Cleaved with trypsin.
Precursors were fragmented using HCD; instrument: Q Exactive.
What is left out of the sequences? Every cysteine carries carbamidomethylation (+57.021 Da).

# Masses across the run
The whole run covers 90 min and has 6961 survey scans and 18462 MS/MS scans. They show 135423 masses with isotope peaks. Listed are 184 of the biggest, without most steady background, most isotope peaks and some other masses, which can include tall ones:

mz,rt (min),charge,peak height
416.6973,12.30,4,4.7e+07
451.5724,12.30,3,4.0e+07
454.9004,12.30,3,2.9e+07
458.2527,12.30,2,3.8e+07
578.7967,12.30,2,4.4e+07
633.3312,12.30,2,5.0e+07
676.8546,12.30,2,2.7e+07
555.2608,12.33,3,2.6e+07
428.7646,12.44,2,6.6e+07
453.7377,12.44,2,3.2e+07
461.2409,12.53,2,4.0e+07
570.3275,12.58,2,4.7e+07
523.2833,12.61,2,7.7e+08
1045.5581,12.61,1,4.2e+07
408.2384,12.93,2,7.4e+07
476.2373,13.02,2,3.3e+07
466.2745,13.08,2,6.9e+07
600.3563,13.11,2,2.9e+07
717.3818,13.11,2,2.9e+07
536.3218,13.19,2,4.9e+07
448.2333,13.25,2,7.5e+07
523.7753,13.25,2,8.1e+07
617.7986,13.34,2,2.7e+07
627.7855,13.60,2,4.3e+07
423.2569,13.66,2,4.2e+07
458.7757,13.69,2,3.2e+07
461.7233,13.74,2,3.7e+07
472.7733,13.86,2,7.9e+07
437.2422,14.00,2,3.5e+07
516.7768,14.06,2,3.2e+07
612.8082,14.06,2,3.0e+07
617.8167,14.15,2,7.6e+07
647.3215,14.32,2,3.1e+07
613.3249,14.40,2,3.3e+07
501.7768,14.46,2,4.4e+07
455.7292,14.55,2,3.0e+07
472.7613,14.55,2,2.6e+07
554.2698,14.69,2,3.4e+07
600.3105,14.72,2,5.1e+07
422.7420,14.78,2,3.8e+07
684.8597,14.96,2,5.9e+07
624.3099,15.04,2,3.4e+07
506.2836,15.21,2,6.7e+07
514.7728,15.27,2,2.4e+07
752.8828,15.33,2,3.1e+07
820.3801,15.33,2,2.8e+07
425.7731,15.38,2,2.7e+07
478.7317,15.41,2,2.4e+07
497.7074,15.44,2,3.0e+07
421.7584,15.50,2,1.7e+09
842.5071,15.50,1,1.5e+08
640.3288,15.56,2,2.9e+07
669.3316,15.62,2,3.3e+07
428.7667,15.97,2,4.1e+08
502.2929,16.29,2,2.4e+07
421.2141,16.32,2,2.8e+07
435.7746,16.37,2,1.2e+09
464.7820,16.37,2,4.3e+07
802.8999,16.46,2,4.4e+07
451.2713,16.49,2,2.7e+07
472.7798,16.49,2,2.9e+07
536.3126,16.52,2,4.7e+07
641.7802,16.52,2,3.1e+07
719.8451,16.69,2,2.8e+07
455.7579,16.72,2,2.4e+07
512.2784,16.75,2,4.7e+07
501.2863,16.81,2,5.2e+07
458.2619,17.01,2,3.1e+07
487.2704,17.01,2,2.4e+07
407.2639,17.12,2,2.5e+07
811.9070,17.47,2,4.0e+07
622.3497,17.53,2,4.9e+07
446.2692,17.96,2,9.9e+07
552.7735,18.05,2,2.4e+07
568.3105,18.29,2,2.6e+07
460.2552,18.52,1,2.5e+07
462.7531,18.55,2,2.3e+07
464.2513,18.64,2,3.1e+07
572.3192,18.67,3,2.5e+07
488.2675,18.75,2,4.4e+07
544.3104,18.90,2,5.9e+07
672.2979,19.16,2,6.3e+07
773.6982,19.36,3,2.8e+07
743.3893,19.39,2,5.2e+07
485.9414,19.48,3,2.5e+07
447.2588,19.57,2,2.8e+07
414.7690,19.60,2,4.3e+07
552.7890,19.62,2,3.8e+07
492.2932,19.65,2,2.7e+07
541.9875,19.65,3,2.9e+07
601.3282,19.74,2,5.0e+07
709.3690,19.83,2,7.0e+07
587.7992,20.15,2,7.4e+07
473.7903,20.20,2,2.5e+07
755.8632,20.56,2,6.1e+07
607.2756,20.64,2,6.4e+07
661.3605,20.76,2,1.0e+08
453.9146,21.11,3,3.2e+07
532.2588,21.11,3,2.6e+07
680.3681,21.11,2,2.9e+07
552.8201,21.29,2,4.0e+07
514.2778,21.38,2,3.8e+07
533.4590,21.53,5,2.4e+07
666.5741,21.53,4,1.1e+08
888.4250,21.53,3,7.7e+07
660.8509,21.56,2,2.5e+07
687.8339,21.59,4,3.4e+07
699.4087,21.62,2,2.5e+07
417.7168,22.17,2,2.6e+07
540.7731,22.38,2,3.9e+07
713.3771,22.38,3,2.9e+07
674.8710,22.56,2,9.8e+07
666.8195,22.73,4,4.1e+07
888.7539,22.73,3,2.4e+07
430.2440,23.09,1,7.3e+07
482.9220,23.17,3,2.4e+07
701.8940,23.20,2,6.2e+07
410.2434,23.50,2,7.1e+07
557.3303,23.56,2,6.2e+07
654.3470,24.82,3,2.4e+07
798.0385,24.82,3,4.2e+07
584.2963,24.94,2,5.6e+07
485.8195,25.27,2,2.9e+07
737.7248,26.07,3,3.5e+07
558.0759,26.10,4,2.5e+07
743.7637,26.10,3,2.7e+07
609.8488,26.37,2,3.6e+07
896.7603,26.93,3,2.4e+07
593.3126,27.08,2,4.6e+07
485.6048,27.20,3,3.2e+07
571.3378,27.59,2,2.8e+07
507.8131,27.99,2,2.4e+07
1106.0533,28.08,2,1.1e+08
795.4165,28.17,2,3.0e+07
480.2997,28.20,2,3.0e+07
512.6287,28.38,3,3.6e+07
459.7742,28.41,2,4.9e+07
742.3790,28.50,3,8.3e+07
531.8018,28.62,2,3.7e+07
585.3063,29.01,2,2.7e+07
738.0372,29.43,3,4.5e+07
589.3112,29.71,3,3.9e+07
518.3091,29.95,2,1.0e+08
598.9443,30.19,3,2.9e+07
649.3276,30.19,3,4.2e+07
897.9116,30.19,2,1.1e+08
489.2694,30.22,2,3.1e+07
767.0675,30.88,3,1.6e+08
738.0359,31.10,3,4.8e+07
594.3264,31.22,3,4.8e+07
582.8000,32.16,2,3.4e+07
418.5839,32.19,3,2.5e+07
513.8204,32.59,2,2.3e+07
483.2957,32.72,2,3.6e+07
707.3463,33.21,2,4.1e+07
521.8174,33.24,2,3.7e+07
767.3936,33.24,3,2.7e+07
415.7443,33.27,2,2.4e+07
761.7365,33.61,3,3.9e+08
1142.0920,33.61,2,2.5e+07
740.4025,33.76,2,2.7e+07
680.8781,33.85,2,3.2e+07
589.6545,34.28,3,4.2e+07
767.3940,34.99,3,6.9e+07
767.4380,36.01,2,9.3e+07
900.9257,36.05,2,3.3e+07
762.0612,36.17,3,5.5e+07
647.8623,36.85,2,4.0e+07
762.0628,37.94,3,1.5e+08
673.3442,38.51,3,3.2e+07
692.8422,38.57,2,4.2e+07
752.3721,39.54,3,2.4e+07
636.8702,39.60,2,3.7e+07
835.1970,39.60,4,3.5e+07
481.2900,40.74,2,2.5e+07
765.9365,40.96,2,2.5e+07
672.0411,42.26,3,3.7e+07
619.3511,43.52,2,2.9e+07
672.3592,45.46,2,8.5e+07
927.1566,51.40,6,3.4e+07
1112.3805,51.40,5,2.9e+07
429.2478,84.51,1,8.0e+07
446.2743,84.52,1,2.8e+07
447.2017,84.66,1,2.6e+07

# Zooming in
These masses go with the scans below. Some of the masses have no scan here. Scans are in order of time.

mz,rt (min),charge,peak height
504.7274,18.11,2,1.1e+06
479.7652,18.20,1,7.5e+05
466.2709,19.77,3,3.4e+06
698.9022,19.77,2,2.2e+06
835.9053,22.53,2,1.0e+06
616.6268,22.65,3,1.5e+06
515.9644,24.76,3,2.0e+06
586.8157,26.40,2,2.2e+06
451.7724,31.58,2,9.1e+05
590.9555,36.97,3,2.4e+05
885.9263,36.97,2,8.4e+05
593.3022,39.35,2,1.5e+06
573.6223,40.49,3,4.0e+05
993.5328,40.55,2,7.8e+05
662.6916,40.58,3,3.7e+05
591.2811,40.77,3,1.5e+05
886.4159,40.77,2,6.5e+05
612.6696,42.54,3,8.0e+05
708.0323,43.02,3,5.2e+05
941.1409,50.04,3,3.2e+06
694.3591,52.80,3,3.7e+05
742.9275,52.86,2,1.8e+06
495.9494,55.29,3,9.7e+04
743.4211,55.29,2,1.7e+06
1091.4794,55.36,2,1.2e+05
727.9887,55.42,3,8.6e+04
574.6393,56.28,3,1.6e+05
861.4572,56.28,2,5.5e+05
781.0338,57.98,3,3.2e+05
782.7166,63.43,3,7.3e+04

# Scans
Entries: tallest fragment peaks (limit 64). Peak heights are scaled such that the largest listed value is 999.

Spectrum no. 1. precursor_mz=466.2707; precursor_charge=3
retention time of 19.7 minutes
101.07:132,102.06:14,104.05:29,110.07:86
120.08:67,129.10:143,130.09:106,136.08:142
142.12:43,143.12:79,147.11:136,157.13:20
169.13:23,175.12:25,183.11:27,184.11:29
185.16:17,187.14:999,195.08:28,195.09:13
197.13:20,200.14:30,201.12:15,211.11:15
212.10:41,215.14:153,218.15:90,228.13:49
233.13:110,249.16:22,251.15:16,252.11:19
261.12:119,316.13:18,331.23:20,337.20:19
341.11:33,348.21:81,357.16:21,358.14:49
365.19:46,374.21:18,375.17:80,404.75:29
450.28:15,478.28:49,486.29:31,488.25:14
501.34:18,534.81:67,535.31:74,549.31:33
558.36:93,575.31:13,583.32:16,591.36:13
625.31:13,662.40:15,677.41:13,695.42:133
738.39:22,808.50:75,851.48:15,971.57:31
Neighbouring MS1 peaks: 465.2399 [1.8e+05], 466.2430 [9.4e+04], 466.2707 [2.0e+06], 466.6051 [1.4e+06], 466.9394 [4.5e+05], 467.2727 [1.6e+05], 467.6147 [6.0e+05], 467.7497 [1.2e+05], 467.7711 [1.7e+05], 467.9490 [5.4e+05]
Interpreted peaks:
m/z 147.11: y1
m/z 218.15: y2
m/z 331.23: y3
m/z 501.34: y5
m/z 558.36: y6
m/z 695.42: y7
m/z 348.21: y7^2
m/z 808.50: y8
m/z 404.75: y8^2
m/z 971.57: y9
m/z 486.29: y9^2
m/z 534.81: y10^2
m/z 215.14: b2
m/z 129.10: y1-H2O
m/z 130.09: y1-NH3
m/z 200.14: y2-H2O
m/z 201.12: y2-NH3
m/z 583.32: y11-NH3^2
m/z 197.13: b2-H2O
m/z 187.14: a2
m/z 184.11: NP-CO internal
m/z 195.09: HG internal
m/z 212.10: NP internal
m/z 228.13: LN internal
m/z 233.13: PY-CO internal
m/z 251.15: IH internal
m/z 252.11: HGG internal
m/z 261.12: PY internal
m/z 365.19: IHGG internal
m/z 374.21: PYI internal
m/z 375.17: NPY internal
m/z 488.25: LNPY internal
m/z 625.31: PYIHGG internal
m/z 110.07: imm(H)
m/z 136.08: imm(Y)
m/z 535.31: y10^2+i
ID: TLNPYIHGGLLAK
Probability: 99%

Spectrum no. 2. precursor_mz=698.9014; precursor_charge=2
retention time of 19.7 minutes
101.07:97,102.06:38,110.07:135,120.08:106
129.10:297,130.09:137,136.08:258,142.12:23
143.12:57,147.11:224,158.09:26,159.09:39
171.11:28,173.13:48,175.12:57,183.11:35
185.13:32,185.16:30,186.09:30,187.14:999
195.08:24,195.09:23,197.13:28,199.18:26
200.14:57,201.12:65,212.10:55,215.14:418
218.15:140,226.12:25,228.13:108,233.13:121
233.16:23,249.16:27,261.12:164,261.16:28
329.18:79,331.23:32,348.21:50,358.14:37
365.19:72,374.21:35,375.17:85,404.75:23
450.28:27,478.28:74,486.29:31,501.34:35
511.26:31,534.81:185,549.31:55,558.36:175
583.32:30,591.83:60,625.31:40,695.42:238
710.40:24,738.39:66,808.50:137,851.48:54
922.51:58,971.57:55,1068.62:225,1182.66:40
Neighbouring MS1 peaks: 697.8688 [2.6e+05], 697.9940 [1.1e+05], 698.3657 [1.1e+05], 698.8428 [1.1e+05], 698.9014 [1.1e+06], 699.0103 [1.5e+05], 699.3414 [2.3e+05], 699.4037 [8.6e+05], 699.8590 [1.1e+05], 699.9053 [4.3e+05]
The same neutral mass as scan 1, in a different charge state and at about the same time. Recurring here: scan 1's y6, y7, y7^2, y8, y8^2, y9, y9^2 and y10^2.
Interpreted peaks:
m/z 147.11: y1
m/z 218.15: y2
m/z 331.23: y3
m/z 501.34: y5
m/z 558.36: y6
m/z 695.42: y7
m/z 348.21: y7^2
m/z 808.50: y8
m/z 404.75: y8^2
m/z 971.57: y9
m/z 486.29: y9^2
m/z 1068.62: y10
m/z 534.81: y10^2
m/z 1182.66: y11
m/z 591.83: y11^2
m/z 215.14: b2
m/z 329.18: b3
m/z 129.10: y1-H2O
m/z 130.09: y1-NH3
m/z 200.14: y2-H2O
m/z 201.12: y2-NH3
m/z 583.32: y11-NH3^2
m/z 197.13: b2-H2O
m/z 187.14: a2
m/z 143.12: GL-CO internal
m/z 171.11: GL internal
m/z 185.13: LA internal
m/z 195.09: HG internal
m/z 212.10: NP internal
m/z 228.13: LN internal
m/z 233.13: PY-CO internal
m/z 261.12: PY internal
m/z 365.19: IHGG internal
m/z 374.21: PYI internal
m/z 375.17: NPY internal
m/z 511.26: PYIH internal
m/z 625.31: PYIHGG internal
m/z 110.07: imm(H)
m/z 136.08: imm(Y)
ID: TLNPYIHGGLLAK
Probability: 99%

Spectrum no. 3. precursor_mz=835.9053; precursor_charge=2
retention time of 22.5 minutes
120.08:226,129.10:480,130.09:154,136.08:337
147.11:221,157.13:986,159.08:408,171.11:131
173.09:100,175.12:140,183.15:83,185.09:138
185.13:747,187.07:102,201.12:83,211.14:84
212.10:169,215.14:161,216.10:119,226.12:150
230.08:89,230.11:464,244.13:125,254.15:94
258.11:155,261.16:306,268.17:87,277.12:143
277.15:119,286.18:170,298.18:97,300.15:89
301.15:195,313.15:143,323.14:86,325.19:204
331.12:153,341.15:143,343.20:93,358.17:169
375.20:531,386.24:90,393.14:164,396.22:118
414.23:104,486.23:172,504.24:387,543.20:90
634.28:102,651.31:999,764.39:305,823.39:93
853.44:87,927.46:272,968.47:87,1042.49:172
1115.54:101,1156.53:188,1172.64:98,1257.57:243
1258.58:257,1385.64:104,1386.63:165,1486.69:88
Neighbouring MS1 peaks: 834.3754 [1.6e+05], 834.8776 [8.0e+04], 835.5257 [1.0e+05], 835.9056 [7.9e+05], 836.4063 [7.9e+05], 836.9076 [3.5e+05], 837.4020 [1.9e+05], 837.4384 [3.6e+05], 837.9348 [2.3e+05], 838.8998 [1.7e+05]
Interpreted peaks:
m/z 147.11: y1
m/z 261.16: y2
m/z 375.20: y3
m/z 504.24: y4
m/z 651.31: y5
m/z 764.39: y6
m/z 927.46: y7
m/z 1042.49: y8
m/z 1156.53: y9
m/z 1257.57: y10
m/z 1385.64: y12
m/z 1486.69: y13
m/z 185.13: b2
m/z 286.18: b3
m/z 343.20: b4
m/z 414.23: b5
m/z 129.10: y1-H2O
m/z 130.09: y1-NH3
m/z 244.13: y2-NH3
m/z 358.17: y3-NH3
m/z 486.23: y4-H2O
m/z 634.28: y5-NH3
m/z 268.17: b3-H2O
m/z 325.19: b4-H2O
m/z 396.22: b5-H2O
m/z 157.13: a2
m/z 386.24: a5
m/z 159.08: TG internal
m/z 173.09: AT internal
m/z 212.10: TGA-H2O internal
m/z 215.14: LT internal
m/z 216.10: TN internal
m/z 230.08: ND internal
m/z 230.11: TGA internal
m/z 277.12: FE internal
m/z 277.15: YI internal
m/z 331.12: TND internal
m/z 393.14: NDY internal
m/z 120.08: imm(F)
m/z 136.08: imm(Y)
m/z 1258.58: y10+i
ID: ALTGATNDYIFENNK
Probability: 99%

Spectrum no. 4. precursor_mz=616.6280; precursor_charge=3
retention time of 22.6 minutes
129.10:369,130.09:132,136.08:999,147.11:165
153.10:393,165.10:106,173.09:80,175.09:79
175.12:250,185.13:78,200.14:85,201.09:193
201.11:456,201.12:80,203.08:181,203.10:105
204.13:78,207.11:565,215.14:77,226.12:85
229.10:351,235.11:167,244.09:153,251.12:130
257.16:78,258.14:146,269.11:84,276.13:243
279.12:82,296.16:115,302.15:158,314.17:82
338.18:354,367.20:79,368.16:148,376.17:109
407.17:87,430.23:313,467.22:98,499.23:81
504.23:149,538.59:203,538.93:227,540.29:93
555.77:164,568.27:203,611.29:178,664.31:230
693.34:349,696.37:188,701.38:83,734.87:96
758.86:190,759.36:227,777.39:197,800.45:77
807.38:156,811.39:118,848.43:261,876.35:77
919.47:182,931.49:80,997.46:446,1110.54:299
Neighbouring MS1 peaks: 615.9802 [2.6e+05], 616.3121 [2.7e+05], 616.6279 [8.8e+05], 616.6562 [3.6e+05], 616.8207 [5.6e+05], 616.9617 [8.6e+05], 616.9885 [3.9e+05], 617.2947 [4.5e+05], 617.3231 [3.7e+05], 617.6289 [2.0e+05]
Interpreted peaks:
m/z 175.12: y1
m/z 338.18: y2
m/z 467.22: y3
m/z 568.27: y4
m/z 696.37: y5
m/z 811.39: y6
m/z 997.46: y8
m/z 499.23: y8^2
m/z 1110.54: y9
m/z 555.77: y9^2
m/z 693.34: y11^2
m/z 758.86: y12^2
m/z 807.38: y13^2
m/z 538.59: y13^3
m/z 235.11: b2
m/z 611.29: y10-NH3^2
m/z 207.11: a2
m/z 376.17: PMF internal
m/z 407.17: MFQ internal
m/z 504.23: PMFQ internal
m/z 136.08: imm(Y)
m/z 538.93: y13^3+i
m/z 759.36: y12^2+i
ID: YAPMFQIGEDKTEYR
Probability: 50%
Could also be: YAPMFQLGEDKTEYR (confidence 50%)
The sequence fits with Ile and with Leu.

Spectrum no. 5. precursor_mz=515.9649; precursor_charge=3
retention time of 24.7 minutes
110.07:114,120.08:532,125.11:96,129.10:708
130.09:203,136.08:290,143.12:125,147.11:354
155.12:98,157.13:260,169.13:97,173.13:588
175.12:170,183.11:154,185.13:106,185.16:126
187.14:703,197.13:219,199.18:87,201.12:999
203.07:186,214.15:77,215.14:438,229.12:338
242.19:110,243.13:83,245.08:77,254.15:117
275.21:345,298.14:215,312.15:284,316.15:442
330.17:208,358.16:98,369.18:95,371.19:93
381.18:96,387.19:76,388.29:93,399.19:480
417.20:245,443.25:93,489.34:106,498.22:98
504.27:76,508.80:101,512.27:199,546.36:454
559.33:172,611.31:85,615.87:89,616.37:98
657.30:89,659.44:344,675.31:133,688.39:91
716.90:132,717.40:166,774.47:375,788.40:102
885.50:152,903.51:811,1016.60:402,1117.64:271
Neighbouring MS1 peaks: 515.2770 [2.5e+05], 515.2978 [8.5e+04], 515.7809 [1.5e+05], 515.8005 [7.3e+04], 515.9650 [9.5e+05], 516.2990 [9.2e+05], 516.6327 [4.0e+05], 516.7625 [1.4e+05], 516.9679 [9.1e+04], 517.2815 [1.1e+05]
Interpreted peaks:
m/z 147.11: y1
m/z 275.21: y2
m/z 388.29: y3
m/z 489.34: y4
m/z 546.36: y5
m/z 659.44: y6
m/z 774.47: y7
m/z 903.51: y8
m/z 1016.60: y9
m/z 508.80: y9^2
m/z 1117.64: y10
m/z 559.33: y10^2
m/z 615.87: y11^2
m/z 716.90: y13^2
m/z 201.12: b2
m/z 316.15: b3
m/z 129.10: y1-H2O
m/z 130.09: y1-NH3
m/z 885.50: y8-H2O
m/z 443.25: y8-H2O^2
m/z 183.11: b2-H2O
m/z 298.14: b3-H2O
m/z 512.27: b5-H2O
m/z 173.13: a2
m/z 187.14: LT-CO internal
m/z 197.13: LT-H2O internal
m/z 203.07: SD internal
m/z 215.14: LT internal
m/z 229.12: DL internal
m/z 242.19: IK internal
m/z 243.13: IE internal
m/z 245.08: ED internal
m/z 312.15: DLT-H2O internal
m/z 330.17: DLT internal
m/z 358.16: IED internal
m/z 387.19: DLGT internal
m/z 417.20: SDLT internal
m/z 616.37: y11^2+i
m/z 717.40: y13^2+i
ID: LSDLTIEDLGTIKK
Probability: 99%

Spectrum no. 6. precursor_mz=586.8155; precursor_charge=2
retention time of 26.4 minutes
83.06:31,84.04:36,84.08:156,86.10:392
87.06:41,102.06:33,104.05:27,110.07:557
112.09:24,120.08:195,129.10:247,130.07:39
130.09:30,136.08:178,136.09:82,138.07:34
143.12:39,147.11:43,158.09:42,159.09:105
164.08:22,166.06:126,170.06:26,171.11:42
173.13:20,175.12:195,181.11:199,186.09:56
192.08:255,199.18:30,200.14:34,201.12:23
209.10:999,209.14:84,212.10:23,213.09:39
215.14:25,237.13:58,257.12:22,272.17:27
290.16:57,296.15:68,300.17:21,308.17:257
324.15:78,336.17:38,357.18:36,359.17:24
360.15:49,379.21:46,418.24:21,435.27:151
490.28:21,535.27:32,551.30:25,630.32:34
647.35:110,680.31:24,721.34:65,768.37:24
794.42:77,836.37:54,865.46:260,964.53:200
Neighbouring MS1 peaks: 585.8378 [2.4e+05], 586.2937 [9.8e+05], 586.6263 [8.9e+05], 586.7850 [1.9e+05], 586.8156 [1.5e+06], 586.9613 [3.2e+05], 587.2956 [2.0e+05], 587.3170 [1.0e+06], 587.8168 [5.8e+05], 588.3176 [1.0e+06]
Interpreted peaks:
m/z 175.12: y1
m/z 435.27: y3
m/z 647.35: y5
m/z 794.42: y6
m/z 865.46: y7
m/z 964.53: y8
m/z 551.30: y9^2
m/z 209.10: b2
m/z 308.17: b3
m/z 379.21: b4
m/z 158.09: y1-NH3
m/z 418.24: y3-NH3
m/z 630.32: y5-NH3
m/z 290.16: b3-H2O
m/z 181.11: a2
m/z 143.12: VA-CO internal
m/z 171.11: VA internal
m/z 209.14: HV-CO internal
m/z 213.09: PD internal
m/z 237.13: HV internal
m/z 360.15: FPD internal
m/z 86.10: imm(L/I)
m/z 110.07: imm(H)
m/z 112.09: imm(R-NH3)
m/z 120.08: imm(F)
ID: AHVAFPDFLR
Probability: 99%
Probable second peptide in the scan: HWLENIKDWCISR [z=3] - b2 324.15, y4 535.27, b5 680.31, y5 721.34, y6 836.37

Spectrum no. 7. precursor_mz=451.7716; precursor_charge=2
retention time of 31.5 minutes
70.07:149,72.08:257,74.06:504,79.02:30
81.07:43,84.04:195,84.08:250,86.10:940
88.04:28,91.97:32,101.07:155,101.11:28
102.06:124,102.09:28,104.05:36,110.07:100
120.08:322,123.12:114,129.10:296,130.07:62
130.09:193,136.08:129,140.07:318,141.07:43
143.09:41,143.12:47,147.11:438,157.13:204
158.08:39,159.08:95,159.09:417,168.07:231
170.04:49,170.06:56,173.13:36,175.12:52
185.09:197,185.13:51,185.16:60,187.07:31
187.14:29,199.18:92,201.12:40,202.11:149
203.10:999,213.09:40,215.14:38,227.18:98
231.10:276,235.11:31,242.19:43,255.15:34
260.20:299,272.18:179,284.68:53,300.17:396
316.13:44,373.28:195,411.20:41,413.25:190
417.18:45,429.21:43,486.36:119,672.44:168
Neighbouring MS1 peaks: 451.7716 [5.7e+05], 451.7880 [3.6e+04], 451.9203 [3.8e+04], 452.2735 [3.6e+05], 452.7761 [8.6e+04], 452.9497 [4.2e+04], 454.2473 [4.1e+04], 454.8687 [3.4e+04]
Interpreted peaks:
m/z 147.11: y1
m/z 260.20: y2
m/z 373.28: y3
m/z 486.36: y4
m/z 672.44: y5
m/z 231.10: b2
m/z 417.18: b3
m/z 129.10: y1-H2O
m/z 130.09: y1-NH3
m/z 242.19: y2-H2O
m/z 213.09: b2-H2O
m/z 74.06: a1
m/z 203.10: a2
m/z 199.18: LI-CO internal
m/z 227.18: LI internal
m/z 272.18: WL-CO internal
m/z 300.17: WL internal
m/z 316.13: EW internal
m/z 411.20: EWL-H2O internal
m/z 413.25: WLI internal
m/z 429.21: EWL internal
m/z 84.04: imm(E-H2O)
m/z 84.08: imm(K-NH3)
m/z 86.10: imm(L/I)
m/z 101.11: imm(K)
m/z 102.06: imm(E)
m/z 159.09: imm(W)
ID: TEWLIIK
Probability: 50%
Could also be: TEWLLLK (confidence 50%)
The sequence fits with Ile and with Leu.

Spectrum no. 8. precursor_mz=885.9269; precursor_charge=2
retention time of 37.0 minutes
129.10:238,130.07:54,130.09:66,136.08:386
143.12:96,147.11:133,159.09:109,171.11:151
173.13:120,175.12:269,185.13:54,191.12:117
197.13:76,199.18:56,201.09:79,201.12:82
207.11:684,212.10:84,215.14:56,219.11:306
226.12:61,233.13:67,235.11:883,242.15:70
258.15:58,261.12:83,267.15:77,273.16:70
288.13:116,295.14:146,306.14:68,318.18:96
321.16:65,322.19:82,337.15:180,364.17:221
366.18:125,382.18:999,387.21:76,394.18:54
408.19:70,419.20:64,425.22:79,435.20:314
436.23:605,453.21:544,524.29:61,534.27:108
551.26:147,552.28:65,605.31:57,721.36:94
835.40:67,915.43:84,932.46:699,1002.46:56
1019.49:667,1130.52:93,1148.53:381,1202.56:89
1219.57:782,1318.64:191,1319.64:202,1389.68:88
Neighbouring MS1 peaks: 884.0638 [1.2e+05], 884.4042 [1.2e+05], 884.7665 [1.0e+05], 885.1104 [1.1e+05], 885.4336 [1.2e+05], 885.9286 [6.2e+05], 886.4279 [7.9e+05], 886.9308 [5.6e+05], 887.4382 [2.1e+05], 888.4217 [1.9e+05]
Interpreted peaks:
m/z 175.12: y1
m/z 322.19: y2
m/z 436.23: y3
m/z 551.26: y4
m/z 721.36: y6
m/z 835.40: y7
m/z 932.46: y8
m/z 1019.49: y9
m/z 1148.53: y10
m/z 1219.57: y11
m/z 1318.64: y12
m/z 1389.68: y13
m/z 235.11: b2
m/z 382.18: b3
m/z 453.21: b4
m/z 552.28: b5
m/z 419.20: y3-NH3
m/z 915.43: y8-NH3
m/z 1002.46: y9-NH3
m/z 1130.52: y10-H2O
m/z 364.17: b3-H2O
m/z 435.20: b4-H2O
m/z 534.27: b5-H2O
m/z 605.31: b6-H2O
m/z 207.11: a2
m/z 425.22: a4
m/z 524.29: a5
m/z 143.12: AV-CO internal
m/z 171.11: AV internal
m/z 191.12: FA-CO internal
m/z 201.09: AE internal
m/z 212.10: PN internal
m/z 219.11: FA internal
m/z 242.15: AVA internal
m/z 267.15: FF-CO internal
m/z 295.14: FF internal
m/z 318.18: FAV internal
m/z 366.18: FFA internal
m/z 1319.64: y12+i
ID: SFFAVAESPNGIDNFR
Probability: 99%

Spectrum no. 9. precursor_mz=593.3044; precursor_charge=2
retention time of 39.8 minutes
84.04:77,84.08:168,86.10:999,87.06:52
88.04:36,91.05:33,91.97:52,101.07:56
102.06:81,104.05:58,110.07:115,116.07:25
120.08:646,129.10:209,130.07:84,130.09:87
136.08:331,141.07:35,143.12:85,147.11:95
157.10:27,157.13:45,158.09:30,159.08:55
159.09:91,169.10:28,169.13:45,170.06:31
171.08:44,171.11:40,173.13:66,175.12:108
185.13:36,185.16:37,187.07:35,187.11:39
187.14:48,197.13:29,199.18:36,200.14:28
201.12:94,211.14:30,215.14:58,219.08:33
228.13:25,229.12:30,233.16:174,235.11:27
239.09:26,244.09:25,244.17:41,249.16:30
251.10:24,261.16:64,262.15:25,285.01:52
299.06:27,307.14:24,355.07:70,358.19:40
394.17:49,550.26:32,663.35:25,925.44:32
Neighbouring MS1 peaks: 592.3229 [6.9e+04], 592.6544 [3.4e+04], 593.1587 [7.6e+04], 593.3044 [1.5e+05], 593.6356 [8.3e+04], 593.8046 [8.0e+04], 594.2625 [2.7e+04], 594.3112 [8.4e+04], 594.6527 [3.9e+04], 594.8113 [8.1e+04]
Interpreted peaks:
m/z 147.11: y1
m/z 307.14: y2
m/z 394.17: y3
m/z 550.26: y5
m/z 663.35: y6
m/z 925.44: y8
m/z 261.16: b2
m/z 129.10: y1-H2O
m/z 130.09: y1-NH3
m/z 233.16: a2
m/z 143.12: LG-CO internal
m/z 157.10: GV internal
m/z 169.10: VS-H2O internal
m/z 171.11: LG internal
m/z 187.11: VS internal
m/z 201.12: DL-CO internal
m/z 229.12: DL internal
m/z 84.08: imm(K-NH3)
m/z 86.10: imm(L/I)
m/z 88.04: imm(D)
m/z 120.08: imm(F)
ID: FLFDLGVSCK
Probability: 99%

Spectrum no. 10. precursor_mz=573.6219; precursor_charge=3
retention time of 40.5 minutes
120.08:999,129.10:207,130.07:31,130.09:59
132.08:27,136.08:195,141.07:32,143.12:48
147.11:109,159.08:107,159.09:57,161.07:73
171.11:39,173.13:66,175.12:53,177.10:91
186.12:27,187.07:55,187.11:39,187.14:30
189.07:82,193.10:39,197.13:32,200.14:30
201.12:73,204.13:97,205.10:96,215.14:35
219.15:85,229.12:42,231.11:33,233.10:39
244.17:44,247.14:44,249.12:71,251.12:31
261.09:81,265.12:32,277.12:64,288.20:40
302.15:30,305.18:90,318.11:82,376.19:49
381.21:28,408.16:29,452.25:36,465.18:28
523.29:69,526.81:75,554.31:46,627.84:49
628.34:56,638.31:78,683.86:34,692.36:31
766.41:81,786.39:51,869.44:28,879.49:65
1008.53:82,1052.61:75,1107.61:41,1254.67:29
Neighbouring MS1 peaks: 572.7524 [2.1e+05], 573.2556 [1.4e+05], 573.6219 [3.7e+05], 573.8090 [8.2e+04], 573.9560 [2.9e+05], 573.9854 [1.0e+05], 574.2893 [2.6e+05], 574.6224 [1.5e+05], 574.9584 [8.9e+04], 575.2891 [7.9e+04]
Interpreted peaks:
m/z 147.11: y1
m/z 204.13: y2
m/z 305.18: y3
m/z 452.25: y4
m/z 523.29: y5
m/z 638.31: y6
m/z 766.41: y7
m/z 879.49: y8
m/z 1008.53: y9
m/z 1107.61: y10
m/z 554.31: y10^2
m/z 1254.67: y11
m/z 627.84: y11^2
m/z 692.36: y12^2
m/z 786.39: y14^2
m/z 205.10: b2
m/z 465.18: b4
m/z 129.10: y1-H2O
m/z 130.09: y1-NH3
m/z 186.12: y2-H2O
m/z 187.11: y2-NH3
m/z 177.10: a2
m/z 141.07: TG-H2O internal
m/z 159.08: TG internal
m/z 161.07: GM-CO internal
m/z 187.07: DA internal
m/z 189.07: GM internal
m/z 201.12: VE-CO internal
m/z 219.15: FV-CO internal
m/z 229.12: VE internal
m/z 231.11: FT-H2O internal
m/z 233.10: ME-CO internal
m/z 247.14: FV internal
m/z 249.12: FT internal
m/z 261.09: ME internal
m/z 277.12: EF internal
m/z 318.11: GME internal
m/z 376.19: EFV internal
m/z 408.16: MEF internal
m/z 120.08: imm(F)
m/z 628.34: y11^2+i
ID: FGMEFVELKDAFTGK
Probability: 99%

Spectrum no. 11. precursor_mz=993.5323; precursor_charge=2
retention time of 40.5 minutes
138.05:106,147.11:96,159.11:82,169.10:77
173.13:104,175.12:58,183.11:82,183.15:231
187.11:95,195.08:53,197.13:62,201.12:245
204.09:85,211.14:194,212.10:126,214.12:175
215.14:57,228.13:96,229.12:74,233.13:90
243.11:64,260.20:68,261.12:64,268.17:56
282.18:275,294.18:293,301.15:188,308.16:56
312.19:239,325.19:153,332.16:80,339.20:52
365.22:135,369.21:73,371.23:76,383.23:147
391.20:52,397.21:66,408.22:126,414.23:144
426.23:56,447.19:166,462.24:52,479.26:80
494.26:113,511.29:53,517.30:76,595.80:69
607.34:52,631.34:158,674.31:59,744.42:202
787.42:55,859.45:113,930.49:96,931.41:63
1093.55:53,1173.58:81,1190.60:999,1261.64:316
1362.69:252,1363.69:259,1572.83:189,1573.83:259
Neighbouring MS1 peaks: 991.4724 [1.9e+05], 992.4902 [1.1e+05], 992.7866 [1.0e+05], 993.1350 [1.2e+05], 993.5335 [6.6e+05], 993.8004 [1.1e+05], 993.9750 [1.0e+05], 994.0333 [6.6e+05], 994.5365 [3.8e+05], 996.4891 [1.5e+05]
Interpreted peaks:
m/z 147.11: y1
m/z 260.20: y2
m/z 517.30: y4
m/z 631.34: y5
m/z 744.42: y6
m/z 859.45: y7
m/z 930.49: y8
m/z 1093.55: y9
m/z 1190.60: y10
m/z 595.80: y10^2
m/z 1261.64: y11
m/z 1362.69: y12
m/z 1572.83: y14
m/z 201.12: b2
m/z 414.23: b4
m/z 511.29: b5
m/z 371.23: y3-H2O
m/z 1173.58: y10-NH3
m/z 183.11: b2-H2O
m/z 282.18: b3-H2O
m/z 397.21: b4-NH3
m/z 494.26: b5-NH3
m/z 607.34: b6-NH3
m/z 173.13: a2
m/z 159.11: SV-CO internal
m/z 169.10: AP internal
m/z 183.15: PL-CO internal
m/z 187.11: SV internal
m/z 197.13: LT-H2O internal
m/z 211.14: PL internal
m/z 212.10: NP internal
m/z 214.12: VN internal
m/z 215.14: LT internal
m/z 228.13: LN internal
m/z 229.12: DL internal
m/z 233.13: PY-CO internal
m/z 243.11: NQ internal
m/z 261.12: PY internal
m/z 294.18: PLT-H2O internal
m/z 301.15: SVN internal
m/z 312.19: PLT internal
m/z 325.19: NPL internal
m/z 332.16: APY internal
m/z 383.23: PLTA internal
m/z 426.23: NPLT internal
m/z 447.19: PYAD internal
m/z 674.31: PYADLN internal
m/z 1363.69: y12+i
m/z 1573.83: y14+i
ID: LSVNPLTAPYADLNQELK
Probability: 99%

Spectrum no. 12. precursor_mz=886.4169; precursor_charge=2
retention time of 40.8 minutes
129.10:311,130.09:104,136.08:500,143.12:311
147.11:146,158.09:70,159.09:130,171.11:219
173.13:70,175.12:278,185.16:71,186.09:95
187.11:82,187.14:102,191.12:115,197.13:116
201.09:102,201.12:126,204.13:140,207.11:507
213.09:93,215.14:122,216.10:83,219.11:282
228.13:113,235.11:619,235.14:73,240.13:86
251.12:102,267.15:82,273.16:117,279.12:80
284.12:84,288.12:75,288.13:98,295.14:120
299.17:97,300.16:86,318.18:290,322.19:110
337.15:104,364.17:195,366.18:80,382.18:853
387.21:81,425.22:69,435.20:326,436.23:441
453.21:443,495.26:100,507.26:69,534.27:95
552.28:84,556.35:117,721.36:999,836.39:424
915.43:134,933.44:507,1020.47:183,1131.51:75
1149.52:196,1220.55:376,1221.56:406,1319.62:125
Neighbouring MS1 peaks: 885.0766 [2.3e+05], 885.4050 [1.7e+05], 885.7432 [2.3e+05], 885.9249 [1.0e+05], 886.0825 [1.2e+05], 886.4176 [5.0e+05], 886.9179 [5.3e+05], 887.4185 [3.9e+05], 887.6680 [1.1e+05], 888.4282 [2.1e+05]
Against scan 8, this peptide measures about 0.98 Da heavier. The peaks in common include scan 8's b2, b3, b4, b5, y1, y2, y3 and y6. Shifted by that mass: scan 8's y7 to 836.39, y8 to 933.44, y9 to 1020.47, y10 to 1149.52, y11 to 1220.55.
Interpreted peaks:
m/z 175.12: y1
m/z 322.19: y2
m/z 436.23: y3
m/z 721.36: y6
m/z 836.39: y7
m/z 933.44: y8
m/z 1020.47: y9
m/z 1149.52: y10
m/z 1220.55: y11
m/z 1319.62: y12
m/z 235.11: b2
m/z 382.18: b3
m/z 453.21: b4
m/z 552.28: b5
m/z 158.09: y1-NH3
m/z 915.43: y8-H2O
m/z 1131.51: y10-H2O
m/z 364.17: b3-H2O
m/z 435.20: b4-H2O
m/z 534.27: b5-H2O
m/z 207.11: a2
m/z 425.22: a4
m/z 143.12: AV-CO internal
m/z 171.11: AV internal
m/z 191.12: FA-CO internal
m/z 201.09: AE internal
m/z 213.09: PN(deam) internal
m/z 219.11: FA internal
m/z 267.15: FF-CO internal
m/z 288.12: AES internal
m/z 295.14: FF internal
m/z 300.16: VAE internal
m/z 318.18: FAV internal
m/z 366.18: FFA internal
m/z 1221.56: y11+i
ID: SFFAVAESPN(deam)GIDNFR
Probability: 99%

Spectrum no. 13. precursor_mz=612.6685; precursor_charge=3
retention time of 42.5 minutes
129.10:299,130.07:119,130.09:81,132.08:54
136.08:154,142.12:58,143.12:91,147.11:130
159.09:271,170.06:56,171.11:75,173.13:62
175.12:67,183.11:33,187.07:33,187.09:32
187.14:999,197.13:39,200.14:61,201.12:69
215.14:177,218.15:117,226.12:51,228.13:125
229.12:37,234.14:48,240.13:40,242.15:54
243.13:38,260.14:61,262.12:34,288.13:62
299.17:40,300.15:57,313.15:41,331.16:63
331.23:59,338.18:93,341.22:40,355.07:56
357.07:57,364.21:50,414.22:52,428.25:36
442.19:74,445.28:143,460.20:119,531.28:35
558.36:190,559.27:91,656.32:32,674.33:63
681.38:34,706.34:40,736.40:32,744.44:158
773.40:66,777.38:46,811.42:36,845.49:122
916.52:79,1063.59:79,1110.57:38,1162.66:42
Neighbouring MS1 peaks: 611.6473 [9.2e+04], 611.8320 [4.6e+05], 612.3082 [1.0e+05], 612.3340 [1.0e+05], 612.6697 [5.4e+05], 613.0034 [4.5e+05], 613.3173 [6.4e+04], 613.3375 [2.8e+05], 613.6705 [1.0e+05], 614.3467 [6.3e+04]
Interpreted peaks:
m/z 147.11: y1
m/z 218.15: y2
m/z 331.23: y3
m/z 445.28: y4
m/z 558.36: y5
m/z 744.44: y6
m/z 845.49: y7
m/z 916.52: y8
m/z 1063.59: y9
m/z 1162.66: y10
m/z 215.14: b2
m/z 674.33: b6
m/z 773.40: b7
m/z 129.10: y1-H2O
m/z 130.09: y1-NH3
m/z 200.14: y2-H2O
m/z 201.12: y2-NH3
m/z 428.25: y4-NH3
m/z 364.21: y6-NH3^2
m/z 197.13: b2-H2O
m/z 656.32: b6-H2O
m/z 187.14: a2
m/z 228.13: LN internal
m/z 229.12: EV internal
m/z 260.14: TW-CO internal
m/z 288.13: TW internal
m/z 299.17: NLA internal
m/z 313.15: SDK-H2O internal
m/z 331.16: SDK internal
m/z 341.22: LNL internal
m/z 414.22: WLN internal
m/z 460.20: SDKE internal
m/z 159.09: imm(W)
ID: TISDKEVFATWLNLAK
Probability: 99%

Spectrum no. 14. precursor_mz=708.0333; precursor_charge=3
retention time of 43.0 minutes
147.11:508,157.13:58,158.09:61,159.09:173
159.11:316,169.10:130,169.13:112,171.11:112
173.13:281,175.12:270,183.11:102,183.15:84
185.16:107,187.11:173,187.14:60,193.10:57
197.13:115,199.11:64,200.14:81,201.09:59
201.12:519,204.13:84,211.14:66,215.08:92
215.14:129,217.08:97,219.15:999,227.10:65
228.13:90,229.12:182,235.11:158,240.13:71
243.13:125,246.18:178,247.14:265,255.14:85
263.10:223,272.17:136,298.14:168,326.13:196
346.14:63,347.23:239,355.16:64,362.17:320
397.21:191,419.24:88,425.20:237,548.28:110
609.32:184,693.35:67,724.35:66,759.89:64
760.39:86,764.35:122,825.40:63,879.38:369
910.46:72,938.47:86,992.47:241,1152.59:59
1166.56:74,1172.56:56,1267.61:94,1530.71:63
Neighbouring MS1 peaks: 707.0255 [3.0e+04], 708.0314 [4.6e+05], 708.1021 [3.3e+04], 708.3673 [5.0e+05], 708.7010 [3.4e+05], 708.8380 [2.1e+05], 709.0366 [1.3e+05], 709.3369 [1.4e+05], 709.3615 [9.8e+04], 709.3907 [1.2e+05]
Interpreted peaks:
m/z 147.11: y1
m/z 246.18: y2
m/z 347.23: y3
m/z 609.32: y5
m/z 724.35: y6
m/z 938.47: y16^2
m/z 247.14: b2
m/z 362.17: b3
m/z 219.15: a2
ID: VFDIDPVRDEVLDFDTVK
Probability: 90%

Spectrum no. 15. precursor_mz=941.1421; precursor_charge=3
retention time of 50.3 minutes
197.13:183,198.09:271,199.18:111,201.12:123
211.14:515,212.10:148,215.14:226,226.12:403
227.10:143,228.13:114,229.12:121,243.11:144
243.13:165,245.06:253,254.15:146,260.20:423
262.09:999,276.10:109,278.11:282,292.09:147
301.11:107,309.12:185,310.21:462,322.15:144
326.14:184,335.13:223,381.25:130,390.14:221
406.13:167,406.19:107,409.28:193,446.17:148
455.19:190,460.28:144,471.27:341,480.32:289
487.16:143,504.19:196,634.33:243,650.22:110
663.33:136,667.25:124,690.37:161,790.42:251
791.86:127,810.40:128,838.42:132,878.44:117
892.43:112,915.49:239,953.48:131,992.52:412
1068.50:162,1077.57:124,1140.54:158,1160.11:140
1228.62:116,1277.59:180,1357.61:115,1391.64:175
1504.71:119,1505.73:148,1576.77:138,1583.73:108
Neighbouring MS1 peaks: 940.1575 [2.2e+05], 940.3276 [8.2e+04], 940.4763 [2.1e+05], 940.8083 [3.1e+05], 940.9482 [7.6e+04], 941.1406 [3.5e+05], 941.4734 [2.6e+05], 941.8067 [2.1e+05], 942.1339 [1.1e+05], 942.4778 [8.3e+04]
Interpreted peaks:
m/z 260.20: y2
m/z 460.28: y4
m/z 690.37: y6
m/z 892.43: y8
m/z 1140.54: y10
m/z 1277.59: y11
m/z 1391.64: y12
m/z 1504.71: y13
m/z 992.52: y18^2
m/z 262.09: b2
m/z 390.14: b3
m/z 198.09: b2-CH4SO
m/z 245.06: b2-NH3
m/z 326.14: b3-CH4SO
m/z 310.21: PIV internal
m/z 335.13: GYN internal
m/z 409.28: PIVV internal
m/z 480.32: PIVVA internal
m/z 1505.73: y13+i
ID: NM(ox)QGYNLPIVVAINHFTSDTEAEIK at M+1
Probability: 85%

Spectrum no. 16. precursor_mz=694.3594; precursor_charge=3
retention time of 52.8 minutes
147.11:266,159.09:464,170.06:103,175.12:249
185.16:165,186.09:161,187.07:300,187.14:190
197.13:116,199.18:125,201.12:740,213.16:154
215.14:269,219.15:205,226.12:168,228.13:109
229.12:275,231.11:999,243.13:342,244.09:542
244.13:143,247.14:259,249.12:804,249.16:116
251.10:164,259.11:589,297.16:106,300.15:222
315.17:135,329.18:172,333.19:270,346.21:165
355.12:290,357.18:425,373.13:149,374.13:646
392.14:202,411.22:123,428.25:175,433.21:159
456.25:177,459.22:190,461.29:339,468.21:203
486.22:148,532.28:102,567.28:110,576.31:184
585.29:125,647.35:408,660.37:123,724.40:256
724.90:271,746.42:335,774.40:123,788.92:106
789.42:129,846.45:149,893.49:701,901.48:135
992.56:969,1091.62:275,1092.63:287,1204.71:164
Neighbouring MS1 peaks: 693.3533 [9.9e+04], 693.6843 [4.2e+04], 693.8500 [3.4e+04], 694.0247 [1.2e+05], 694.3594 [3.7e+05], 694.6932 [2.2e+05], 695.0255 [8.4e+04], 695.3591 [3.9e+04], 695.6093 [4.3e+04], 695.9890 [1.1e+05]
Interpreted peaks:
m/z 147.11: y1
m/z 333.19: y2
m/z 461.29: y3
m/z 576.31: y4
m/z 647.35: y5
m/z 746.42: y6
m/z 893.49: y7
m/z 992.56: y8
m/z 1091.62: y9
m/z 1204.71: y10
m/z 724.40: y13^2
m/z 788.92: y14^2
m/z 392.14: b3
m/z 259.11: b2-H2O
m/z 374.13: b3-H2O
m/z 249.12: a2
m/z 185.16: LV-CO internal
m/z 187.07: EG internal
m/z 201.12: DL-CO internal
m/z 213.16: LV internal
m/z 215.14: LE-CO internal
m/z 219.15: VF-CO internal
m/z 229.12: DL internal
m/z 243.13: LE internal
m/z 244.09: EGG internal
m/z 244.13: DK internal
m/z 247.14: VF internal
m/z 300.15: LEG internal
m/z 315.17: ADK internal
m/z 346.21: VVF internal
m/z 357.18: LEGG internal
m/z 373.13: EGGE internal
m/z 433.21: FVAD internal
m/z 159.09: imm(W)
m/z 724.90: y13^2+i
m/z 789.42: y14^2+i
m/z 1092.63: y9+i
ID: EFDLEGGELVVFVADKWK
Probability: 99%

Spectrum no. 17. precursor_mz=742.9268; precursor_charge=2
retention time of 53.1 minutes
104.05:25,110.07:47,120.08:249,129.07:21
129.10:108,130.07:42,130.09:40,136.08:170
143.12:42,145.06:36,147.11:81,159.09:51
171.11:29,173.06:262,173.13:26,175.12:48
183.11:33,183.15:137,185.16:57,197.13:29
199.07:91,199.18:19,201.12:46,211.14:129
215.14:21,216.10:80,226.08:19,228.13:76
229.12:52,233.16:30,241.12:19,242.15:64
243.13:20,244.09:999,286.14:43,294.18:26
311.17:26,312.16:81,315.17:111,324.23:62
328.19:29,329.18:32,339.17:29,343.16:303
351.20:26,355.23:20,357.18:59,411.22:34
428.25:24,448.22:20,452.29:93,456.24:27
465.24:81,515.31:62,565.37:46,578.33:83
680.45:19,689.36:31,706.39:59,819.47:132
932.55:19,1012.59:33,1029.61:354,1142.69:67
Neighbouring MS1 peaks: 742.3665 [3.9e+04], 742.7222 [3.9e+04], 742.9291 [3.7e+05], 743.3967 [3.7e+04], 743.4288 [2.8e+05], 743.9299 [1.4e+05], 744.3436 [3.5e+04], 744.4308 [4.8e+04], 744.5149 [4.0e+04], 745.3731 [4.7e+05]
Interpreted peaks:
m/z 147.11: y1
m/z 294.18: y2
m/z 351.20: y3
m/z 465.24: y4
m/z 578.33: y5
m/z 706.39: y6
m/z 819.47: y7
m/z 932.55: y8
m/z 1029.61: y9
m/z 515.31: y9^2
m/z 1142.69: y10
m/z 173.06: b2
m/z 244.09: b3
m/z 343.16: b4
m/z 456.24: b5
m/z 129.10: y1-H2O
m/z 130.09: y1-NH3
m/z 448.22: y4-NH3
m/z 689.36: y6-NH3
m/z 1012.59: y9-NH3
m/z 226.08: b3-H2O
m/z 145.06: a2
m/z 216.10: a3
m/z 315.17: a4
m/z 428.25: a5
m/z 129.07: GA internal
m/z 143.12: AV-CO internal
m/z 171.11: AV internal
m/z 183.15: LP-CO internal
m/z 211.14: LP internal
m/z 228.13: IN internal
m/z 242.15: LQ internal
m/z 324.23: LPI internal
m/z 355.23: ILQ internal
m/z 452.29: PILQ internal
m/z 565.37: PILQI internal
m/z 120.08: imm(F)
ID: DGAVLPILQINGFK
Probability: 99%

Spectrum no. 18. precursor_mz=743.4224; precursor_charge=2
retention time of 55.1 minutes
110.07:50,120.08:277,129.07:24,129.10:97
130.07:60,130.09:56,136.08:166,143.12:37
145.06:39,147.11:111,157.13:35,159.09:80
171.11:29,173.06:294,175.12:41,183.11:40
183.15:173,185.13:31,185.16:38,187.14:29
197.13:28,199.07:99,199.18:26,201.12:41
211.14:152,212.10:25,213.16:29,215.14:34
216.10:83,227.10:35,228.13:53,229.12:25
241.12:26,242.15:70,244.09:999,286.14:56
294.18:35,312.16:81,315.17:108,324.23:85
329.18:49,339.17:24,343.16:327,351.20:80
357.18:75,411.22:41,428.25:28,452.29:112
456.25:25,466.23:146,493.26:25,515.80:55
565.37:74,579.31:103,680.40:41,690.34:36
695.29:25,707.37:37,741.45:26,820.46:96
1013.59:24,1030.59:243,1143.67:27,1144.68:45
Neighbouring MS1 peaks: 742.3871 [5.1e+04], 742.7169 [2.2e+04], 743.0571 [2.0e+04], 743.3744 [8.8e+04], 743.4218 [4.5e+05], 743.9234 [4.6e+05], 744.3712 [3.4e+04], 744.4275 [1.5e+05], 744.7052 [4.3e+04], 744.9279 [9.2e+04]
Against scan 17, this peptide measures about 0.99 Da heavier. The peaks in common include that scan's b2, b3, b4, b5, y1, y2 and y3. Shifted by that mass: scan 17's y4 to 466.23, y5 to 579.31, y6 to 707.37, y7 to 820.46, y9 to 1030.59.
Interpreted peaks:
m/z 147.11: y1
m/z 294.18: y2
m/z 351.20: y3
m/z 466.23: y4
m/z 579.31: y5
m/z 707.37: y6
m/z 820.46: y7
m/z 1030.59: y9
m/z 515.80: y9^2
m/z 1143.67: y10
m/z 173.06: b2
m/z 244.09: b3
m/z 343.16: b4
m/z 456.25: b5
m/z 129.10: y1-H2O
m/z 130.09: y1-NH3
m/z 690.34: y6-NH3
m/z 145.06: a2
m/z 216.10: a3
m/z 315.17: a4
m/z 428.25: a5
m/z 129.07: GA internal
m/z 143.12: AV-CO internal
m/z 171.11: AV internal
m/z 183.15: LP-CO internal
m/z 185.16: VL-CO internal
m/z 201.12: IN(deam)-CO internal
m/z 211.14: LP internal
m/z 213.16: VL internal
m/z 228.13: GAV internal
m/z 229.12: IN(deam) internal
m/z 242.15: LQ internal
m/z 286.14: IN(deam)G internal
m/z 324.23: LPI internal
m/z 357.18: QIN(deam) internal
m/z 452.29: PILQ internal
m/z 565.37: PILQI internal
m/z 680.40: PILQIN(deam) internal
m/z 120.08: imm(F)
ID: DGAVLPILQIN(deam)GFK
Probability: 99%

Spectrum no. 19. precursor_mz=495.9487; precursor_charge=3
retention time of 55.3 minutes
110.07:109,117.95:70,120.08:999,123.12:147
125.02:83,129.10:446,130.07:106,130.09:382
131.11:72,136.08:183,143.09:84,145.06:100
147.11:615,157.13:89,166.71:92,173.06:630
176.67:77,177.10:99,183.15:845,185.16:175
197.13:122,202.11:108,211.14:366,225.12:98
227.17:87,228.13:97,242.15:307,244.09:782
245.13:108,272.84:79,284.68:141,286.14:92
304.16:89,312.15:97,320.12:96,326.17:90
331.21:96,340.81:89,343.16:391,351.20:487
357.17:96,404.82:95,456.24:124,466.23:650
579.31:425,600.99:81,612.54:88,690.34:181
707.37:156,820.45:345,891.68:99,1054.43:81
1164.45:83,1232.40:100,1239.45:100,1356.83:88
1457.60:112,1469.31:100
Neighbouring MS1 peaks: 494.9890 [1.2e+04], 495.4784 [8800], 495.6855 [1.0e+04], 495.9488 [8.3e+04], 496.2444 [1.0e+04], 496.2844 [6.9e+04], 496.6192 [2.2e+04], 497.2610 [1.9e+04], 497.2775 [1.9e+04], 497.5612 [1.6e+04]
The same neutral mass as scan 18, in a different charge state and at about the same time. Shared peaks include scan 18's b4, b5, y1, y3, y4, y5, y6 and y7.
Interpreted peaks:
m/z 147.11: y1
m/z 351.20: y3
m/z 466.23: y4
m/z 579.31: y5
m/z 707.37: y6
m/z 820.45: y7
m/z 173.06: b2
m/z 244.09: b3
m/z 343.16: b4
m/z 456.24: b5
m/z 129.10: y1-H2O
m/z 130.09: y1-NH3
m/z 690.34: y6-NH3
m/z 145.06: a2
m/z 183.15: LP-CO internal
m/z 211.14: LP internal
m/z 227.17: IL internal
m/z 228.13: GAV internal
m/z 242.15: LQ internal
m/z 286.14: IN(deam)G internal
m/z 320.12: N(deam)GF internal
m/z 357.17: QIN(deam) internal
m/z 120.08: imm(F)
ID: DGAVLPILQIN(deam)GFK
Probability: 99%

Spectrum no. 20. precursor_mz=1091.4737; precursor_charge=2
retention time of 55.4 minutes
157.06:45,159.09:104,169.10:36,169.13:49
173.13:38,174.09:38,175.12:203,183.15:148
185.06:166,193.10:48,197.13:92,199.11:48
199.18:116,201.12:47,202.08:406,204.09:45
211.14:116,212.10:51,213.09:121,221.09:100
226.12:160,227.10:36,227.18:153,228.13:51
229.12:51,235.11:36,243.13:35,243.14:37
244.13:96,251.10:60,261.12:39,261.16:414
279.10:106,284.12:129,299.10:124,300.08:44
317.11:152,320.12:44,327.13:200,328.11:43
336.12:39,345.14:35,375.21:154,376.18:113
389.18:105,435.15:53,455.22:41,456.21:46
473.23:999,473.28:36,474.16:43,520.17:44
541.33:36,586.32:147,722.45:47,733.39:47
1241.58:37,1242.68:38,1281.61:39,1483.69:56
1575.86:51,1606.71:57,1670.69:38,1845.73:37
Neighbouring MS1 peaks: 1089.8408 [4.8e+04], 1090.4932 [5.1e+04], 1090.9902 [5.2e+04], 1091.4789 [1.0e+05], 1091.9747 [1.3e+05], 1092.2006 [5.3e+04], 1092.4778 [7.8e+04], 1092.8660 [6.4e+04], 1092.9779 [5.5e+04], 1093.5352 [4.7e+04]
Interpreted peaks:
m/z 261.16: y2
m/z 376.18: y3
m/z 473.23: y4
m/z 586.32: y5
m/z 733.39: y6
m/z 202.08: b2
m/z 317.11: b3
m/z 243.14: y2-H2O
m/z 244.13: y2-NH3
m/z 455.22: y4-H2O
m/z 456.21: y4-NH3
m/z 185.06: b2-NH3
m/z 299.10: b3-H2O
m/z 300.08: b3-NH3
m/z 520.17: b5-NH3
m/z 174.09: a2
m/z 183.15: LP-CO internal
m/z 193.10: YG-CO internal
m/z 201.12: DI-CO internal
m/z 211.14: LP internal
m/z 213.09: PD internal
m/z 221.09: YG internal
m/z 229.12: DI internal
m/z 251.10: DY-CO internal
m/z 279.10: DY internal
m/z 320.12: DFG internal
m/z 327.13: PDN internal
m/z 336.12: DYG internal
m/z 435.15: DFGD internal
ID: NSDYGYMADFGDIFLPDNK
Probability: 90%

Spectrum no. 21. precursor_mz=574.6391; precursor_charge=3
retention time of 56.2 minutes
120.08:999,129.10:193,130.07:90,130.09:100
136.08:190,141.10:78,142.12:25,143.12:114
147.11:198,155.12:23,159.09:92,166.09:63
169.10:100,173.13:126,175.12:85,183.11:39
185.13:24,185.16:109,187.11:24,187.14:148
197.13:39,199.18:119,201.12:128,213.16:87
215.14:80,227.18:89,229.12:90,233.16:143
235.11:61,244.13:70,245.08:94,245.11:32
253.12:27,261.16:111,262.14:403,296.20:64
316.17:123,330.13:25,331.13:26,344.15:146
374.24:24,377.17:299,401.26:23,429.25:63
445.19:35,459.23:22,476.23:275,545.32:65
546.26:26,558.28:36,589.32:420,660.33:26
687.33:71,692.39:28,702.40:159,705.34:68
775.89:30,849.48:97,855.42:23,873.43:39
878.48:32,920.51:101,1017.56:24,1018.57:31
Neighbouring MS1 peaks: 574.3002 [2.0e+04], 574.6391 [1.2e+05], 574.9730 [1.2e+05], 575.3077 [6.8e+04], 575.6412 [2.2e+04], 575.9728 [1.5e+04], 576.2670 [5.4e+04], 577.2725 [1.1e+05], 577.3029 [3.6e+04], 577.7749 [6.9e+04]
Interpreted peaks:
m/z 147.11: y1
m/z 262.14: y2
m/z 377.17: y3
m/z 476.23: y4
m/z 589.32: y5
m/z 702.40: y6
m/z 849.48: y7
m/z 920.51: y8
m/z 1017.56: y9
m/z 215.14: b2
m/z 558.28: b5
m/z 705.34: b6
m/z 873.43: b8
m/z 129.10: y1-H2O
m/z 130.09: y1-NH3
m/z 244.13: y2-H2O
m/z 245.11: y2-NH3
m/z 197.13: b2-H2O
m/z 296.20: b3-H2O
m/z 687.33: b6-H2O
m/z 855.42: b8-H2O
m/z 187.14: a2
m/z 141.10: PA-CO internal
m/z 169.10: PA internal
m/z 173.13: TV-CO internal
m/z 183.11: TV-H2O internal
m/z 185.16: LV-CO internal
m/z 199.18: IL-CO internal
m/z 201.12: TV internal
m/z 213.16: LV internal
m/z 227.18: IL internal
m/z 229.12: VE internal
m/z 233.16: FI-CO internal
m/z 245.08: ED internal
m/z 261.16: FI internal
m/z 316.17: FPA internal
m/z 330.13: VDD internal
m/z 344.15: VED internal
m/z 374.24: FIL internal
m/z 429.25: PAFI internal
m/z 445.19: TVED internal
m/z 120.08: imm(F)
m/z 1018.57: y9+i
ID: ITVEDFPAFILVDDK
Probability: 99%

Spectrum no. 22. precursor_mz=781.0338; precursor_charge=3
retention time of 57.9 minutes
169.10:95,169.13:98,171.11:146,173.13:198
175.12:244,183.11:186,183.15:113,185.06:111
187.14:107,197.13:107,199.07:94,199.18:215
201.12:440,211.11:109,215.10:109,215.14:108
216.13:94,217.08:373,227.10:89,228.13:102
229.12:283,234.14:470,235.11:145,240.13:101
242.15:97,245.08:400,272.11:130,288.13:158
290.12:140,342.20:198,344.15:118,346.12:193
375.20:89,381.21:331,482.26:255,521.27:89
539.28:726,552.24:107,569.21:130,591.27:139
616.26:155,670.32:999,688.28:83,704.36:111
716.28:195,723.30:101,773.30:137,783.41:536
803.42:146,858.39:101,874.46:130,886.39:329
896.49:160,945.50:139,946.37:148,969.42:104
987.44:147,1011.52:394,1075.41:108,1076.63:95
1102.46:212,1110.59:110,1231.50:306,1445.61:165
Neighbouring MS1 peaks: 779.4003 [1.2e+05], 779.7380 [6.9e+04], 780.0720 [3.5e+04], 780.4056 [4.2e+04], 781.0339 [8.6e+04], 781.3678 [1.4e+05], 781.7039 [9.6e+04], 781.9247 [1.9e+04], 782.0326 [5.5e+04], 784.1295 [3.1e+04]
Interpreted peaks:
m/z 234.14: y2
m/z 381.21: y3
m/z 482.26: y4
m/z 539.28: y5
m/z 670.32: y6
m/z 783.41: y7
m/z 896.49: y8
m/z 1011.52: y9
m/z 1110.59: y10
m/z 569.21: b5
m/z 716.28: b6
m/z 773.30: b7
m/z 886.39: b8
m/z 987.44: b9
m/z 1102.46: b10
m/z 1231.50: b11
m/z 616.26: b11^2
m/z 1445.61: b13
m/z 723.30: b13^2
m/z 216.13: y2-H2O
m/z 521.27: y5-H2O
m/z 969.42: b9-H2O
m/z 688.28: a6
m/z 858.39: a8
m/z 171.11: GL internal
m/z 187.14: LT-CO internal
m/z 197.13: LT-H2O internal
m/z 199.07: TD-H2O internal
m/z 201.12: EV-CO internal
m/z 211.11: EV-H2O internal
m/z 215.10: VD internal
m/z 215.14: LT internal
m/z 217.08: TD internal
m/z 229.12: EV internal
m/z 235.11: FS internal
m/z 245.08: DE internal
m/z 272.11: MGT-H2O internal
m/z 290.12: MGT internal
m/z 342.20: DLI internal
m/z 344.15: DEV internal
m/z 346.12: TDE internal
ID: GVCDHFGLTDEVDLIMGTFSK
Probability: 99%

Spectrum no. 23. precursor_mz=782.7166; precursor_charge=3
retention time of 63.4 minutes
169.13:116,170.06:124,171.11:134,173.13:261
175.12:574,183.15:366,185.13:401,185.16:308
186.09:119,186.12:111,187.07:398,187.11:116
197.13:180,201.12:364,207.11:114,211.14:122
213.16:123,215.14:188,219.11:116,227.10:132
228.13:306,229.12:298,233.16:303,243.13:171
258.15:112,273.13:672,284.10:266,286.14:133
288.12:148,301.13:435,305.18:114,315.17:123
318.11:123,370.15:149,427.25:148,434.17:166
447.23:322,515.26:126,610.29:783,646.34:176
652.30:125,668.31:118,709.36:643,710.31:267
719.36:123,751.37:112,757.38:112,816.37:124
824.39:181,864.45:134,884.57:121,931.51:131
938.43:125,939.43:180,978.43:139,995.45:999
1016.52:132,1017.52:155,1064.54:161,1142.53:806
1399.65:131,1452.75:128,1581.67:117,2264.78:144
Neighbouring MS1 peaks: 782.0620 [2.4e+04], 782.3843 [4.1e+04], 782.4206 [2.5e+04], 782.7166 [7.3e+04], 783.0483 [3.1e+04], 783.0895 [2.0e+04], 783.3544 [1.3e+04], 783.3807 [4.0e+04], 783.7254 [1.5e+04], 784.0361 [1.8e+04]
Interpreted peaks:
m/z 175.12: y1
m/z 447.23: y4
m/z 610.29: y5
m/z 709.36: y6
m/z 824.39: y7
m/z 938.43: y8
m/z 995.45: y9
m/z 1142.53: y10
m/z 1399.65: y13
m/z 301.13: b2
m/z 978.43: y9-NH3
m/z 284.10: b2-NH3
m/z 370.15: b3-H2O
m/z 668.31: b6-H2O
m/z 816.37: b7-NH3
m/z 273.13: a2
m/z 173.13: SL-CO internal
m/z 186.09: NA internal
m/z 197.13: IT-H2O internal
m/z 201.12: SL internal
m/z 215.14: IT internal
m/z 219.11: AF internal
m/z 228.13: LN internal
m/z 258.15: TGV internal
m/z 315.17: SLN internal
m/z 434.17: FGND internal
m/z 939.43: y8+i
ID: NWSLNAFITGVFGNDVYNSAR at M+1
Probability: 98%

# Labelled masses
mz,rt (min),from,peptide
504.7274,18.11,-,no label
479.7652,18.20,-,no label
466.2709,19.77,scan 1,TLNPYIHGGLLAK
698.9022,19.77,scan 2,TLNPYIHGGLLAK
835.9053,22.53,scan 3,ALTGATNDYIFENNK
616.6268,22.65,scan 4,YAPMFQIGEDKTEYR (I or L uncertain)
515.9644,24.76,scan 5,LSDLTIEDLGTIKK
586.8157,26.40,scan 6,AHVAFPDFLR
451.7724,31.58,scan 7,TEWLIIK (I or L uncertain)
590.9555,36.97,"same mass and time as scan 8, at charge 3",SFFAVAESPNGIDNFR
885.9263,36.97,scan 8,SFFAVAESPNGIDNFR
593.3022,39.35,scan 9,FLFDLGVSCK
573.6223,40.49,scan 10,FGMEFVELKDAFTGK
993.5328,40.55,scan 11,LSVNPLTAPYADLNQELK
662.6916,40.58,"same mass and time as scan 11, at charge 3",LSVNPLTAPYADLNQELK
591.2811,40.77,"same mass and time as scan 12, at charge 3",SFFAVAESPN(deam)GIDNFR
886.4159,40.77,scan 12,SFFAVAESPN(deam)GIDNFR
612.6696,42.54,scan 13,TISDKEVFATWLNLAK
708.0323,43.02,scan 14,VFDIDPVRDEVLDFDTVK
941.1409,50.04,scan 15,NM(ox)QGYNLPIVVAINHFTSDTEAEIK at M+1
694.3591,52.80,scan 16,EFDLEGGELVVFVADKWK
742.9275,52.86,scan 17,DGAVLPILQINGFK
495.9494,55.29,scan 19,DGAVLPILQIN(deam)GFK
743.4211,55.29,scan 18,DGAVLPILQIN(deam)GFK
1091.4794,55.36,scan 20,NSDYGYMADFGDIFLPDNK
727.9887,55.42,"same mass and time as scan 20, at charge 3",NSDYGYMADFGDIFLPDNK
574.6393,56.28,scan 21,ITVEDFPAFILVDDK
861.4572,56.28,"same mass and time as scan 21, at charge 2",ITVEDFPAFILVDDK
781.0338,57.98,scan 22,GVCDHFGLTDEVDLIMGTFSK
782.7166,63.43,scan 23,NWSLNAFITGVFGNDVYNSAR at M+1